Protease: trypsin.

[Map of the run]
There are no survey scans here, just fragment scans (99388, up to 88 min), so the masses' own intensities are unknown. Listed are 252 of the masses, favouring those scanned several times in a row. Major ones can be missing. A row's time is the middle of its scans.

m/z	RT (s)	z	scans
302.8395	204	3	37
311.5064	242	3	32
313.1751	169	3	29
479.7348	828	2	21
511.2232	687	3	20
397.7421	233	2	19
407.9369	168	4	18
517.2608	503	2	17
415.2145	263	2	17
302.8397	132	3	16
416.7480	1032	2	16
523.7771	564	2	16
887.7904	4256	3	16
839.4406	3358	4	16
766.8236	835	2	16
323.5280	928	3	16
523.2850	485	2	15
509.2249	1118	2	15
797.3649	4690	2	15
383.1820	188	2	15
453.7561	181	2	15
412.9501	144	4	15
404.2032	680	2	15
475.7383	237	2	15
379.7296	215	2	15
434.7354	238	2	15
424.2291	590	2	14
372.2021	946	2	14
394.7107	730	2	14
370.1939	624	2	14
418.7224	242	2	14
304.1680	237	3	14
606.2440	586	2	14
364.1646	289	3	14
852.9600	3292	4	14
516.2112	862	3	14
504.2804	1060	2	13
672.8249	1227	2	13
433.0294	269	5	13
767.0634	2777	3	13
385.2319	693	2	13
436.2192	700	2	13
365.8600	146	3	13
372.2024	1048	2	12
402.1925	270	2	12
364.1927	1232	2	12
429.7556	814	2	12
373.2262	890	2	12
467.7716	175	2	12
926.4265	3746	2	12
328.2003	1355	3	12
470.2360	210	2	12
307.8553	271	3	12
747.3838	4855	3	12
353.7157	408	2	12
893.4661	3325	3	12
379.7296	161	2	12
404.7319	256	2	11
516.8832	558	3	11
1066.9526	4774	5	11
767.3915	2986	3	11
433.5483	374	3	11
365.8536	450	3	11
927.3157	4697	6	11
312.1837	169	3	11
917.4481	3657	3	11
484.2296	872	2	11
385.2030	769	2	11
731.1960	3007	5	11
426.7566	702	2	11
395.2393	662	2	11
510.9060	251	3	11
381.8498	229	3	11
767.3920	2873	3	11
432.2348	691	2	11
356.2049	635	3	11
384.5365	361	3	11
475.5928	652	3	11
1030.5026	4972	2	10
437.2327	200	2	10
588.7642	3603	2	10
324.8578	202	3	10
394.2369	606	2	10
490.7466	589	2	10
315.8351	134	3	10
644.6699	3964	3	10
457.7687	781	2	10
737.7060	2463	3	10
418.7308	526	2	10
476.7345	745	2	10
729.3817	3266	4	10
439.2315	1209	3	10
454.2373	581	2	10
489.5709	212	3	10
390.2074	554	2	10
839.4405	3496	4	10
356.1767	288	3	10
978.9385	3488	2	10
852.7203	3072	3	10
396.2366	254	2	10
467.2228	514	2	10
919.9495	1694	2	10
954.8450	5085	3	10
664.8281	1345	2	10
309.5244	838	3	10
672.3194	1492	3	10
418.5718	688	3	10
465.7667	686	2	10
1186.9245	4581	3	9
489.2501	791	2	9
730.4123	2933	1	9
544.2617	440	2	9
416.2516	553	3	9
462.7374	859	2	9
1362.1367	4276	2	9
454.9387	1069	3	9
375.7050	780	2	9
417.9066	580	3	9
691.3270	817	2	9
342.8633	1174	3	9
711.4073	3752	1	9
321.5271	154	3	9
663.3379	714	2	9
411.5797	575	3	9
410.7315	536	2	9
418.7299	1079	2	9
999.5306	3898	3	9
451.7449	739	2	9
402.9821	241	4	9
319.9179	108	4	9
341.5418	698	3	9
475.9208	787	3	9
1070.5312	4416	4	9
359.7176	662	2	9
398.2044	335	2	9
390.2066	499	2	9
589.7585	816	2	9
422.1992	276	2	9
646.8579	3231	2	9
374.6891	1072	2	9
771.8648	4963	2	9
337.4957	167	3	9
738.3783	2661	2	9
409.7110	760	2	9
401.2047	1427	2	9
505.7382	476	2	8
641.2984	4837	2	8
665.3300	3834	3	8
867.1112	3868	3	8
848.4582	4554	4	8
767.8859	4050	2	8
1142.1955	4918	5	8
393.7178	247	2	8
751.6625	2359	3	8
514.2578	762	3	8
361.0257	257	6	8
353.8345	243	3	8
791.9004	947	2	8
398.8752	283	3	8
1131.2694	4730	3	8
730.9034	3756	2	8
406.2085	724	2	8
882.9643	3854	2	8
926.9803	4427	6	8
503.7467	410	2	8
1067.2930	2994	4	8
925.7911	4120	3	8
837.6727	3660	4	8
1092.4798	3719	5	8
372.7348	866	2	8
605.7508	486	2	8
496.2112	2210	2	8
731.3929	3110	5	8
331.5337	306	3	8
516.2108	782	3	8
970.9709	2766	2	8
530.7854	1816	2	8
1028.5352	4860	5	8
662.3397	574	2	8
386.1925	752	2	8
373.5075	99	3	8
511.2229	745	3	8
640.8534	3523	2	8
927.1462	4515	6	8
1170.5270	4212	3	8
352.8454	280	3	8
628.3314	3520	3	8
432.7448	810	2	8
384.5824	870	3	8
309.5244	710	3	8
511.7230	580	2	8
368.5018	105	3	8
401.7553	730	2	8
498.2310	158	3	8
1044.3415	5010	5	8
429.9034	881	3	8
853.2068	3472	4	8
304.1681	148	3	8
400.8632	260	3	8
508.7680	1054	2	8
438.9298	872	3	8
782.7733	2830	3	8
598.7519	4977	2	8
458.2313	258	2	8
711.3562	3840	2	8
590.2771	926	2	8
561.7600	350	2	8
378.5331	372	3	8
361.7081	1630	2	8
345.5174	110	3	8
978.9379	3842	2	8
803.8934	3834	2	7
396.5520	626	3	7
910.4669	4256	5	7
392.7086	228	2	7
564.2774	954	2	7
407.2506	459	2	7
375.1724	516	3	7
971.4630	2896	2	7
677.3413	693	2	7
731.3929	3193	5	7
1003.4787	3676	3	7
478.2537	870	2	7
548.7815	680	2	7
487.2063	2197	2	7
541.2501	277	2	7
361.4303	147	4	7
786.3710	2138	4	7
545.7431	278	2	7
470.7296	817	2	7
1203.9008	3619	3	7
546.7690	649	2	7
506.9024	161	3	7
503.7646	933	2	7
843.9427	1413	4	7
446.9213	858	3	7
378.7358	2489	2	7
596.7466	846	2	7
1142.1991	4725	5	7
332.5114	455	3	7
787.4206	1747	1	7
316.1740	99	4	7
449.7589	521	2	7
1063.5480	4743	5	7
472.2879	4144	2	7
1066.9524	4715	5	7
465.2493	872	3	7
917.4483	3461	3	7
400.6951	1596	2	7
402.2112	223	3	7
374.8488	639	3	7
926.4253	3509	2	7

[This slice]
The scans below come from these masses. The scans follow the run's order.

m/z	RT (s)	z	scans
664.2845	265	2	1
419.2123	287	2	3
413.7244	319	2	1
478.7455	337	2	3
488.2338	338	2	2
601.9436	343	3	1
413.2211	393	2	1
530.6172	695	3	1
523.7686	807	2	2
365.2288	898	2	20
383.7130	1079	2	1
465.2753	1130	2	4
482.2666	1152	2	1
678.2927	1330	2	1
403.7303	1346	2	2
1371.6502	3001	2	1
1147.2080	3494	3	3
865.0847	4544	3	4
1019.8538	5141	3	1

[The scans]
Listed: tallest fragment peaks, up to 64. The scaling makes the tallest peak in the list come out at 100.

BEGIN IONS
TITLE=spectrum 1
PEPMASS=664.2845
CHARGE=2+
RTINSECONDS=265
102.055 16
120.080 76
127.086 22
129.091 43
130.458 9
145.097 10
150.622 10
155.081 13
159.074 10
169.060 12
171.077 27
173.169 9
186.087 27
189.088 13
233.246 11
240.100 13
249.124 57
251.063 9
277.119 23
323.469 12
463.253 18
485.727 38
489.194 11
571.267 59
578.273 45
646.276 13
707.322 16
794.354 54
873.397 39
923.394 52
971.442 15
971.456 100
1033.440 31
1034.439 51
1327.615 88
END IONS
Matched peaks: 120.080: imm(F); 249.124: a2; 794.354: y7; 923.394: y8; 1034.439: y9-NH3; 578.273: y5; 1033.440: y9-H2O; 171.077: internal ST-H2O; 277.119: b2; 463.253: y4; 707.322: y6; 102.055: imm(E); 189.088: internal ST
Peptide call: FEQESEDQSTK
Conf.: 0.99
Other contenders: none close

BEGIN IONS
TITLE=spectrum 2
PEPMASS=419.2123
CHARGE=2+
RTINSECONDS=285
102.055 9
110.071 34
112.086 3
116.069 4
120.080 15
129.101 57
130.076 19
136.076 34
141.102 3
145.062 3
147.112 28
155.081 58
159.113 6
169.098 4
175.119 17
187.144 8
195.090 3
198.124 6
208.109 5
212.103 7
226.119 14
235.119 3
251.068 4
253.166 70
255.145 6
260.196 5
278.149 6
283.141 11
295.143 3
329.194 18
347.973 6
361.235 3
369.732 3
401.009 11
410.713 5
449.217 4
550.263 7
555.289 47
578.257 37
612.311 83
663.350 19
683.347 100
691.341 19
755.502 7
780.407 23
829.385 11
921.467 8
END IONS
Matched peaks: 683.347: y7; 612.311: y6; 155.081: b2; 555.289: y5; 780.407: y8; 329.194: y3; 175.119: y1; 226.119: b3; 283.141: b4; 102.055: imm(E); 255.145: y2-NH3; 278.149: y5++; 198.124: a3; 208.109: b3-H2O; 169.098: internal PA; 141.102: internal PA-CO; 112.086: imm(R-NH3)
Peptide call: GPAGEPGPR
Conf.: 0.95
Other contenders: none close

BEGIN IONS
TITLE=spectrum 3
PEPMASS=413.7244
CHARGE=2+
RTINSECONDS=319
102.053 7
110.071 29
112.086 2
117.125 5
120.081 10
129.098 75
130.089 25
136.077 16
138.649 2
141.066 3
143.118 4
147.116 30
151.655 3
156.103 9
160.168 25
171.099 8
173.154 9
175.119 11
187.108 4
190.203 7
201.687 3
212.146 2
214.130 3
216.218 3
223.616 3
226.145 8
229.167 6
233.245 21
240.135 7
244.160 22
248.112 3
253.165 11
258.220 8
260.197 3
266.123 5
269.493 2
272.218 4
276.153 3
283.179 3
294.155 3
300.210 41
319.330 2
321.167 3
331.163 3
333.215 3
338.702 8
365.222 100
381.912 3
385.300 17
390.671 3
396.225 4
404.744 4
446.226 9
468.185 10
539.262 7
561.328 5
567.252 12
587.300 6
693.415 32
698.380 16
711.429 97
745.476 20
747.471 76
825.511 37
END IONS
Matched peaks: 147.116: y1; 110.071: imm(H); 698.380: y6; 567.252: b6; 468.185: b5; 561.328: y5; 266.123: b3; 248.112: b3-H2O; 260.197: y2
Peptide call: GAHSDVIK
Conf.: 0.55
Other contenders: none of these (0.45)

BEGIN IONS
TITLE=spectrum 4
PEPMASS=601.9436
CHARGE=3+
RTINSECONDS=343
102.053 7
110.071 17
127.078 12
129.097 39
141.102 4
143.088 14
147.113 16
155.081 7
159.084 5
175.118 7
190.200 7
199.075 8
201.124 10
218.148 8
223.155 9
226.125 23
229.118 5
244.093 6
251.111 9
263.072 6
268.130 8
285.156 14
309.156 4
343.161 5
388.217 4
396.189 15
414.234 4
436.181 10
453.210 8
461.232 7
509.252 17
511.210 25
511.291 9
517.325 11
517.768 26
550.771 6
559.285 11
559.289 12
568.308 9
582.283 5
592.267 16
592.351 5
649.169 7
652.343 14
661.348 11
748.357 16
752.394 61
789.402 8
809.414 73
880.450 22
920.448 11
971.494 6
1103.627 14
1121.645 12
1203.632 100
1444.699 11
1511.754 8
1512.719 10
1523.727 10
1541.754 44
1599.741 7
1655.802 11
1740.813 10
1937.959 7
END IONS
Matched peaks: 1541.754: y14; 147.113: y1; 1444.699: y13; 661.348: y6; 1523.727: y14-H2O; 201.124: y2-NH3; 789.402: y7; 218.148: y2; 461.232: y4; 102.053: imm(E); 263.072: b2
Peptide call: M[+15.9949]DPPRDDTAQTVNEAK
Conf.: 0.55
Other contenders: none of these (0.45)

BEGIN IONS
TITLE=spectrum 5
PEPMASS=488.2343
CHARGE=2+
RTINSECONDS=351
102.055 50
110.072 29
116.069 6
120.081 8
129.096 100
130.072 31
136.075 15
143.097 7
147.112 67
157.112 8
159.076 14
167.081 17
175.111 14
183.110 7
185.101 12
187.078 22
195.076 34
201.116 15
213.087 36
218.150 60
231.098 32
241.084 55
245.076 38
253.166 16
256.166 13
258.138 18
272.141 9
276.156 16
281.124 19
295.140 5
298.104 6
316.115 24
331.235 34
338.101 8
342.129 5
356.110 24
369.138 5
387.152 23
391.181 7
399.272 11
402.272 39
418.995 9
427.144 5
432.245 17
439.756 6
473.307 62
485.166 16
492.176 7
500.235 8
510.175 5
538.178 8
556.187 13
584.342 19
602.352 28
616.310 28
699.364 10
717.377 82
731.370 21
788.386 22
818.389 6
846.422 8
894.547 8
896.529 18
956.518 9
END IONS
Matched peaks: 717.377: y7; 147.112: y1; 473.307: y5; 218.150: y2; 241.084: b2-H2O; 102.055: a1; 402.272: y4; 245.076: internal ED; 331.235: y3; 231.098: a2; 602.352: y6; 356.110: b3-H2O; 316.115: internal DEA; 387.152: internal DEAA; 584.342: y6-H2O; 556.187: b5-H2O; 256.166: internal AAL; 699.364: y7-H2O; 846.422: y8; 298.104: internal DEA-H2O
Peptide call: EEDEAALAK
Conf.: 0.99
Other contenders: none close

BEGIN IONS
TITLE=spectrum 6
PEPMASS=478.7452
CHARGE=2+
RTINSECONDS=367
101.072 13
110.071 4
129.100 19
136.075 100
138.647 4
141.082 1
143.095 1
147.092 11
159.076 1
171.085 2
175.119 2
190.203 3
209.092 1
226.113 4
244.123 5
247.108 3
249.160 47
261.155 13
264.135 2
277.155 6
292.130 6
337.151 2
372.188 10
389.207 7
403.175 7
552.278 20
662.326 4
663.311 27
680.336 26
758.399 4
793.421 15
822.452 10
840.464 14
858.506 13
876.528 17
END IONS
Matched peaks: 136.075: imm(Y); 249.160: a2; 663.311: y5-NH3; 680.336: y5; 552.278: y4; 793.421: y6; 261.155: y2; 101.072: imm(Q); 372.188: y3-NH3; 292.130: internal QY; 277.155: b2; 264.135: internal QY-CO
Peptide call: YLQYQNK
Conf.: 0.99
Other contenders: none close

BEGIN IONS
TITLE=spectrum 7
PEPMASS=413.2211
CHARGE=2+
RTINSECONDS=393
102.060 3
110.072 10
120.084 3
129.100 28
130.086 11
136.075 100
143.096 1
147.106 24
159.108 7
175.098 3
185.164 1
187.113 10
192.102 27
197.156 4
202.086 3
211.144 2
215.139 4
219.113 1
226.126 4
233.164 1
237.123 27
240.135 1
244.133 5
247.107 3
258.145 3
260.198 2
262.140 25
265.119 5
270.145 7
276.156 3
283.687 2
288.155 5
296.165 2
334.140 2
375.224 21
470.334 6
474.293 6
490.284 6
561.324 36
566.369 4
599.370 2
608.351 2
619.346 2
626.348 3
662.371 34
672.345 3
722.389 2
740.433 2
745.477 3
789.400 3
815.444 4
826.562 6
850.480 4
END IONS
Matched peaks: 136.075: imm(Y); 561.324: y5; 662.371: y6; 237.123: a2; 262.140: y2; 375.224: y3; 130.086: y1-NH3; 270.145: internal TSV-H2O; 474.293: y4; 265.119: b2; 244.133: y2-H2O; 288.155: internal TSV; 247.107: b2-H2O; 334.140: b3-H2O
Peptide call: YTSVIDK
Conf.: 0.99
Other contenders: none close

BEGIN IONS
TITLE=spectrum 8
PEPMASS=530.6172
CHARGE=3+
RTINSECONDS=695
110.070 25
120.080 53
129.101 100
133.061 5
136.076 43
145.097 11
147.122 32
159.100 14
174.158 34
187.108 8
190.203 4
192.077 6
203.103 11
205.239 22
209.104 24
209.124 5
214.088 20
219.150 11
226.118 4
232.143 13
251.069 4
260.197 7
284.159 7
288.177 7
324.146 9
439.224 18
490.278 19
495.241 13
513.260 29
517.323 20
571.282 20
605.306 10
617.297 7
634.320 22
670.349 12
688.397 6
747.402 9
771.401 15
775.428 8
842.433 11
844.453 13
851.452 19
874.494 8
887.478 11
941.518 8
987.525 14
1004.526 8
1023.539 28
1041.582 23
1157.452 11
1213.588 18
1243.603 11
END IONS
Matched peaks: 129.101: y1-H2O; 136.076: imm(Y); 110.070: imm(H); 634.320: b5; 571.282: y5; 771.401: y7; 670.349: y6; 842.433: y8; 747.402: b6; 617.297: b5-NH3; 226.118: b2-NH3
Peptide call: KNDIYIATVSEAHK via the M+1 peak
Conf.: 0.90
Other contenders: none close

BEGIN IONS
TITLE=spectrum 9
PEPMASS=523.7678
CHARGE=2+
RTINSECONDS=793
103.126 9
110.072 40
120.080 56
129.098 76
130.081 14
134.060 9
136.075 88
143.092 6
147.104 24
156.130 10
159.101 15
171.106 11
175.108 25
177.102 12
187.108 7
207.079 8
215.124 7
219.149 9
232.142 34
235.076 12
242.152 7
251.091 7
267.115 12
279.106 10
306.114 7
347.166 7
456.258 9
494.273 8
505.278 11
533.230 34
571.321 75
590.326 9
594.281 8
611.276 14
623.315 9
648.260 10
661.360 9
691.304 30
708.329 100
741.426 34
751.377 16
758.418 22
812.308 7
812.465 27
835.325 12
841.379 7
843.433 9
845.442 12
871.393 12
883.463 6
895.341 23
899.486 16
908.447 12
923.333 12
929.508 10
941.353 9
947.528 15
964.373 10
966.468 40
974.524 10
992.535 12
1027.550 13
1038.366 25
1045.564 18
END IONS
Matched peaks: no ion series assigned
Peptide call: unassigned

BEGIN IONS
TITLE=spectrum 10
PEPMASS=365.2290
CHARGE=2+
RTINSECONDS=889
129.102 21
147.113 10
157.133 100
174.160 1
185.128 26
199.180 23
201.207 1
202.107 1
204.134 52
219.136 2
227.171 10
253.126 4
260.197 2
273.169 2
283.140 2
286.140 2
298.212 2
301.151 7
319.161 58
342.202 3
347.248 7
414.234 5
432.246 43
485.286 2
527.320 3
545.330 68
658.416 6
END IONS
Matched peaks: 157.133: a2; 545.330: y5; 319.161: y3; 204.134: y2; 432.246: y4; 185.128: b2; 129.102: y1-H2O; 147.113: y1; 301.151: y3-H2O; 658.416: y6; 414.234: y4-H2O; 527.320: y5-H2O; 342.202: internal IID; 286.140: internal IDG; 298.212: b3; 273.169: y5++
Peptide call: ALIIDGK
Conf.: 0.99
Other contenders: none close

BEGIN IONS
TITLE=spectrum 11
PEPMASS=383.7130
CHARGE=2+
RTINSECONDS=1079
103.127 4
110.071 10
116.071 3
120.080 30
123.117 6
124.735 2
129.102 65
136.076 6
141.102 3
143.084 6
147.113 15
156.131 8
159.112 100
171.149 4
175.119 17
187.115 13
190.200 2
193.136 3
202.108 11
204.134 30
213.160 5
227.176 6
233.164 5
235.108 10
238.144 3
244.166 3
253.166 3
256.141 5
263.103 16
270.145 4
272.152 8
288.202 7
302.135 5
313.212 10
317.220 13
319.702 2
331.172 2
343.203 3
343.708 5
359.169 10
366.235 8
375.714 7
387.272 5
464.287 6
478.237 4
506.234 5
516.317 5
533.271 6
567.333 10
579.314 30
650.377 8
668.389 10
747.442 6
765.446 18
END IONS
Matched peaks: 159.112: a2; 129.102: y1-H2O; 204.134: y2; 120.080: imm(F); 579.314: y5; 147.113: y1; 317.220: y3; 464.287: y4; 302.135: b3
Peptide call: SVDFIGK via the M+1 peak
Conf.: 0.98
Other contenders: none close

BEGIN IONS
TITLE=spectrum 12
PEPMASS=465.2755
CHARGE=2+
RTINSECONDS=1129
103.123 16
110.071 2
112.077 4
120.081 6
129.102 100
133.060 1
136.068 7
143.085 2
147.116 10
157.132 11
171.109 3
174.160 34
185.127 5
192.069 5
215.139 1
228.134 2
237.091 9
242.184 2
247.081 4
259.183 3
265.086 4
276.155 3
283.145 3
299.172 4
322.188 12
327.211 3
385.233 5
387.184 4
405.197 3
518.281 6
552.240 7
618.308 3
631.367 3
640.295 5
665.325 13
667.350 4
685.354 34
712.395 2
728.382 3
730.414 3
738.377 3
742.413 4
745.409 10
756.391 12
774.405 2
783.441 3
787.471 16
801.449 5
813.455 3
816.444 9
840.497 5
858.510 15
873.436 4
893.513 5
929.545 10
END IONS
Matched peaks: 129.102: y1-H2O; 157.132: a2; 929.545: p; 745.409: y6; 816.444: y7; 518.281: y4; 185.127: b2; 387.184: y3-H2O; 405.197: y3; 276.155: y2; 728.382: y6-NH3; 783.441: b7
Peptide call: IARAIEEK
Conf.: 0.90
Other contenders: none close

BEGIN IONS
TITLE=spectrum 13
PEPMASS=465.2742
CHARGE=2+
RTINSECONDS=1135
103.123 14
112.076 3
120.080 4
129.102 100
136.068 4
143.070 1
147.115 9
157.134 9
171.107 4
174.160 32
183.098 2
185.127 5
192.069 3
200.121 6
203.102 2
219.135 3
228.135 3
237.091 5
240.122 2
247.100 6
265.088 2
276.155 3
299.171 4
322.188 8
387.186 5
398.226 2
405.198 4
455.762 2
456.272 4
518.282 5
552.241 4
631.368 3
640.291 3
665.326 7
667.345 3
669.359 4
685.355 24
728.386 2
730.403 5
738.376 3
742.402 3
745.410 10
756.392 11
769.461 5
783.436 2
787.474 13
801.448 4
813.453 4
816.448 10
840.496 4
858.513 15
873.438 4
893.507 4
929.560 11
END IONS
The same precursor as scan 12 and at about the same time. The peaks in common include scan 12's b2, b7, y2, y3, y4, y6 and y7.
Matched peaks: 129.102: y1-H2O; 745.410: y6; 816.448: y7; 157.134: a2; 147.115: y1; 518.282: y4; 185.127: b2; 387.186: y3-H2O; 405.198: y3; 456.272: p-H2O++; 276.155: y2; 783.436: b7; 728.386: y6-NH3
Peptide call: IARAIEEK
Conf.: 0.99
Other contenders: none close

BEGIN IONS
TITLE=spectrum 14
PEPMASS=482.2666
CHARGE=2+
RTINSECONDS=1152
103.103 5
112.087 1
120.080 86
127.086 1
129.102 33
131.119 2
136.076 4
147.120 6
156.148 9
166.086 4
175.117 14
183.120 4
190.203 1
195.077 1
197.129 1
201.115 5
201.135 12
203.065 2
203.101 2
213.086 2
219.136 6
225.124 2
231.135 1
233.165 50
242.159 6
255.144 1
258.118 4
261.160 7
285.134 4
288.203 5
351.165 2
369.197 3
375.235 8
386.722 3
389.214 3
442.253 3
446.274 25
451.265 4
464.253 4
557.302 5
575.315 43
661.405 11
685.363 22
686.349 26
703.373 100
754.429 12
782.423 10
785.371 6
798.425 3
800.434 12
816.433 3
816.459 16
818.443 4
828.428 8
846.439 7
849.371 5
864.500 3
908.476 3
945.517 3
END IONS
Matched peaks: 703.373: y6; 120.080: imm(F); 233.165: a2; 575.315: y5; 686.349: y6-NH3; 446.274: y4; 685.363: y6-H2O; 816.459: y7; 175.117: y1; 375.235: y3; 261.160: b2; 288.203: y2; 557.302: y5-H2O; 389.214: b3; 112.087: imm(R-NH3)
Peptide call: FLQEASLR
Conf.: 0.99
Other contenders: none close

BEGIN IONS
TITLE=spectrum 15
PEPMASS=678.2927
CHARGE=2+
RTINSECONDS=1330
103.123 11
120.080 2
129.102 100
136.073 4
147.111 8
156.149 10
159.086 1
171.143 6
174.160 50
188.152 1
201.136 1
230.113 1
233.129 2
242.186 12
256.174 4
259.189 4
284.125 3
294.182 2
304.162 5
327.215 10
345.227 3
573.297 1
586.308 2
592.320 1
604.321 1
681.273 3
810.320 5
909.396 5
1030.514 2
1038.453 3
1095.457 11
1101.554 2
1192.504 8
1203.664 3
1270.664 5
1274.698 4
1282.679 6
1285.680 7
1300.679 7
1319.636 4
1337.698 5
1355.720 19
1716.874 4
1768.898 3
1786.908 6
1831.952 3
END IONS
Matched peaks: 1095.457: y9; 1192.504: y10; 909.396: y7; 304.162: y2; 810.320: y6; 136.073: imm(Y); 681.273: y5; 1038.453: y8; 120.080: imm(F); 233.129: a2
Peptide call: YPGEVEFDDER
Conf.: 0.90
Other contenders: none close

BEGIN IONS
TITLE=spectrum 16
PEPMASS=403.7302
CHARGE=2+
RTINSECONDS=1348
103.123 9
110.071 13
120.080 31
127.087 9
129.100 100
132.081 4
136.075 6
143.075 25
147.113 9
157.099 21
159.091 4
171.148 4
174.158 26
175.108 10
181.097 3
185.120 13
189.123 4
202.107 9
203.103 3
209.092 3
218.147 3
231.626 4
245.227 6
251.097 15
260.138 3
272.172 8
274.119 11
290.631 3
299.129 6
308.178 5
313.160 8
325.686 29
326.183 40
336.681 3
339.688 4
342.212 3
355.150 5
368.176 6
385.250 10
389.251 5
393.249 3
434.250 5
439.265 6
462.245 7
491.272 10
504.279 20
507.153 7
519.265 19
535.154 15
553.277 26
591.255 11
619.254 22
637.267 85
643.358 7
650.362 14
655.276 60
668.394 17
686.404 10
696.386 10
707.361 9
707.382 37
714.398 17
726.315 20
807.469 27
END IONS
Matched peaks: 326.183: y3; 707.382: y7; 325.686: y6++; 157.099: b2; 650.362: y6; 110.071: imm(H); 439.265: y4; 189.123: y2
Peptide call: VGPNLHGI
Conf.: 0.98
Other contenders: none close

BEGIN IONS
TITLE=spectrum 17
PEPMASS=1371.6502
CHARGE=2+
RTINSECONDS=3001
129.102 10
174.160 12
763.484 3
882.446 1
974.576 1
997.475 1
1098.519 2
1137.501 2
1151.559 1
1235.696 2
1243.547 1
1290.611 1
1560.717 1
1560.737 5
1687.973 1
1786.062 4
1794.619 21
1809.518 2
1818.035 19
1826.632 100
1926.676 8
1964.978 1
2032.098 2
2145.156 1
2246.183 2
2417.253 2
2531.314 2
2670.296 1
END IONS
Matched peaks: no ion series assigned
Peptide call: no confident match

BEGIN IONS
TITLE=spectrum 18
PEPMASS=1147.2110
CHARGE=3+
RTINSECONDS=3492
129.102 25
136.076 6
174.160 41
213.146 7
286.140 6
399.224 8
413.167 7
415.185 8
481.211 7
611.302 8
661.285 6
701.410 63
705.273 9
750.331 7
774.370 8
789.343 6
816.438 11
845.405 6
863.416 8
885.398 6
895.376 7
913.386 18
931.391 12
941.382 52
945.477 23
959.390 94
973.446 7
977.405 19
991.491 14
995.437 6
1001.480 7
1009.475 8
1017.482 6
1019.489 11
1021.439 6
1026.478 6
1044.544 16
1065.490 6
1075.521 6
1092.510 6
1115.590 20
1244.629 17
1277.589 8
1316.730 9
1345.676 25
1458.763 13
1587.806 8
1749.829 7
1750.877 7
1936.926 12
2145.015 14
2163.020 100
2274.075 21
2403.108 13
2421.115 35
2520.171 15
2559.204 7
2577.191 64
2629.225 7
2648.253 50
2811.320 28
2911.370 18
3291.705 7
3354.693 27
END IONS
Matched peaks: 2163.020: y19; 2577.191: y23; 701.410: y6; 2648.253: y24; 2421.115: y21; 2811.320: y25; 1345.676: y12; 129.102: y1-H2O; 945.477: y8; 2274.075: y20-H2O; 1115.590: y10; 1244.629: y11; 1044.544: y9; 2520.171: y22; 2145.015: y19-H2O; 1458.763: y13; 2403.108: y21-H2O; 1936.926: y17; 816.438: y7; 1019.489: b10; 705.273: internal PEGEYE; 611.302: b6-H2O; 1587.806: y14; 415.185: internal GLDE; 399.224: b4; 863.416: b8; 774.370: b7-H2O; 1277.589: b12; 1750.877: y15; 413.167: internal EPEG; 1001.480: b10-H2O; 2559.204: y23-H2O; 136.076: imm(Y); 845.405: b8-H2O; 286.140: internal GLD
Peptide call: LGLDETYAGVEEPEGEYELTEAVEDGPRPFK
Conf.: 0.99
Other contenders: none close

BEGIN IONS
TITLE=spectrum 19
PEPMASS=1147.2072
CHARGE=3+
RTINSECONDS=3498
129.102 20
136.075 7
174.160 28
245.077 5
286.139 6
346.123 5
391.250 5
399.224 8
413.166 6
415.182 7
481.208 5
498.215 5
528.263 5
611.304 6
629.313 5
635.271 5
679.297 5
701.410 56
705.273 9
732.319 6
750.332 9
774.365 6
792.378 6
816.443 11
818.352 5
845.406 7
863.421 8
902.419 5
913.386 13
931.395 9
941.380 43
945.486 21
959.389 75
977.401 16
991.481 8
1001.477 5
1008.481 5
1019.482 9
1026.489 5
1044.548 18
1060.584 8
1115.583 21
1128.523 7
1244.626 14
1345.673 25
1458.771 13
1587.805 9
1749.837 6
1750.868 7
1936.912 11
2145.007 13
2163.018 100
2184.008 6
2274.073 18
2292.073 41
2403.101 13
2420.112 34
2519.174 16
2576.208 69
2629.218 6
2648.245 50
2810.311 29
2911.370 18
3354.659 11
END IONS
The same precursor as scan 18 and at about the same time. Recurring here: scan 18's y11, y12, y13, y14, y15, y17, y19 and y24.
Matched peaks: 2163.018: y19; 701.410: y6; 2648.245: y24; 2292.073: y20; 1345.673: y12; 1115.583: y10; 945.486: y8; 129.102: y1-H2O; 2274.073: y20-H2O; 1044.548: y9; 1244.626: y11; 2145.007: y19-H2O; 2403.101: y21-H2O; 1458.771: y13; 816.443: y7; 1936.912: y17; 705.273: internal PEGEYE; 1587.805: y14; 399.224: b4; 863.421: b8; 1750.868: y15; 415.182: internal GLDE; 136.075: imm(Y); 845.406: b8-H2O; 792.378: b7; 774.365: b7-H2O; 286.139: internal GLD; 611.304: b6-H2O; 413.166: internal EPEG; 902.419: b9-H2O; 245.077: internal DE; 528.263: b5; 346.123: internal DET; 629.313: b6
Peptide call: LGLDETYAGVEEPEGEYELTEAVEDGPRPFK
Conf.: 0.99
Other contenders: none close

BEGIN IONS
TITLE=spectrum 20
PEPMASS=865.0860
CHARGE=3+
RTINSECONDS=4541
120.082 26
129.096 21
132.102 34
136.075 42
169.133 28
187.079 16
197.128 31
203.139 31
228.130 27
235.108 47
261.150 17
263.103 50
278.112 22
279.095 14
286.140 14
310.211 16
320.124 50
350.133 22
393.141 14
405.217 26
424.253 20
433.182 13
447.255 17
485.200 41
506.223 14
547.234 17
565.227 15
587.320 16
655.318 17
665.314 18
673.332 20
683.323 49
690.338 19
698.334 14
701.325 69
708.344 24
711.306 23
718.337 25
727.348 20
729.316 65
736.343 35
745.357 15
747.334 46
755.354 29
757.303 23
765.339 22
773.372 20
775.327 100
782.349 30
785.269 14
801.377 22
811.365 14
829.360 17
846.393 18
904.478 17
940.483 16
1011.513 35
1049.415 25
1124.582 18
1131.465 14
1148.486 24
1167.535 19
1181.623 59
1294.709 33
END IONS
Matched peaks: 263.103: b2; 235.108: a2; 136.075: imm(Y); 485.200: internal PNSAD; 132.102: y1; 203.139: y2; 120.082: imm(F); 1049.415: b10; 1148.486: b11; 350.133: b3; 424.253: internal PVLN; 690.338: y6-H2O; 904.478: y8; 310.211: internal PVL; 587.320: internal PVLNY; 565.227: b5; 286.140: internal ADV; 1131.465: b11-NH3; 506.223: internal LNYD; 393.141: internal NYD
Peptide call: DFSTNPNSADVVLNSQPVLNYDAL
Conf.: 0.90
Other contenders: none close

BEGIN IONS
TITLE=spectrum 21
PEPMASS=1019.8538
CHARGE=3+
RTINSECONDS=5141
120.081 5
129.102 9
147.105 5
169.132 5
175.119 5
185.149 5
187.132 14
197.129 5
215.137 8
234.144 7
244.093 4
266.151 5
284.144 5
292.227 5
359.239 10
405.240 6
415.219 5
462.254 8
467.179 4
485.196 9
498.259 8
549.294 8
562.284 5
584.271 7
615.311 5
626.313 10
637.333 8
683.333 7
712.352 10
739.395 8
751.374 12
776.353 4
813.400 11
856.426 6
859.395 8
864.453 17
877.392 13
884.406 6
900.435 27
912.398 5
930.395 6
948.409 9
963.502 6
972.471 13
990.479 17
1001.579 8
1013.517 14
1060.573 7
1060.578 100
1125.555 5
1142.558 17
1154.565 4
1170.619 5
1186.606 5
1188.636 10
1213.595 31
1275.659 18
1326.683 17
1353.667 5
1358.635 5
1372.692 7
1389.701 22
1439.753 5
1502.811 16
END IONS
Matched peaks: 1213.595: y11; 900.435: y8; 1142.558: y10; 990.479: b9; 1326.683: y12; 1013.517: y9; 877.392: b8; 972.471: b9-H2O; 813.400: y7; 712.352: y6; 626.313: internal PVSVDQ; 129.102: y1-H2O; 498.259: y9-H2O++; 462.254: y4; 859.395: b8-H2O; 215.137: b2; 549.294: y5; 1372.692: b13; 234.144: y2; 1186.606: b11; 615.311: b6-H2O; 120.081: imm(F); 415.219: b4; 197.129: b2-H2O; 1439.753: y13; 562.284: b5; 467.179: internal TYSD
Peptide call: TIAEFAEDLPVSVDQLIAELSTYSDLSK via the M+3 peak
Conf.: 0.98
Other contenders: none close

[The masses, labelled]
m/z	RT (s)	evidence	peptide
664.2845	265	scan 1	FEQESEDQSTK
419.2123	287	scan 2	GPAGEPGPR
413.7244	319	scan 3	GAHSDVIK (uncertain)
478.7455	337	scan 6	YLQYQNK
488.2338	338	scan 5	EEDEAALAK
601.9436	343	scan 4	M[+15.9949]DPPRDDTAQTVNEAK (uncertain)
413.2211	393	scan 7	YTSVIDK
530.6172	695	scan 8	KNDIYIATVSEAHK via the M+1 peak
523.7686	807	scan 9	not assigned
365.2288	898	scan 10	ALIIDGK
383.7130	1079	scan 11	SVDFIGK via the M+1 peak
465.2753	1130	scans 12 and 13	IARAIEEK
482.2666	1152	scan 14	FLQEASLR
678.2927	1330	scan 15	YPGEVEFDDER
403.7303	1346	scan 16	VGPNLHGI
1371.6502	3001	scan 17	not assigned
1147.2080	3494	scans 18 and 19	LGLDETYAGVEEPEGEYELTEAVEDGPRPFK
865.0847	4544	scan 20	DFSTNPNSADVVLNSQPVLNYDAL
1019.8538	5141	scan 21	TIAEFAEDLPVSVDQLIAELSTYSDLSK via the M+3 peak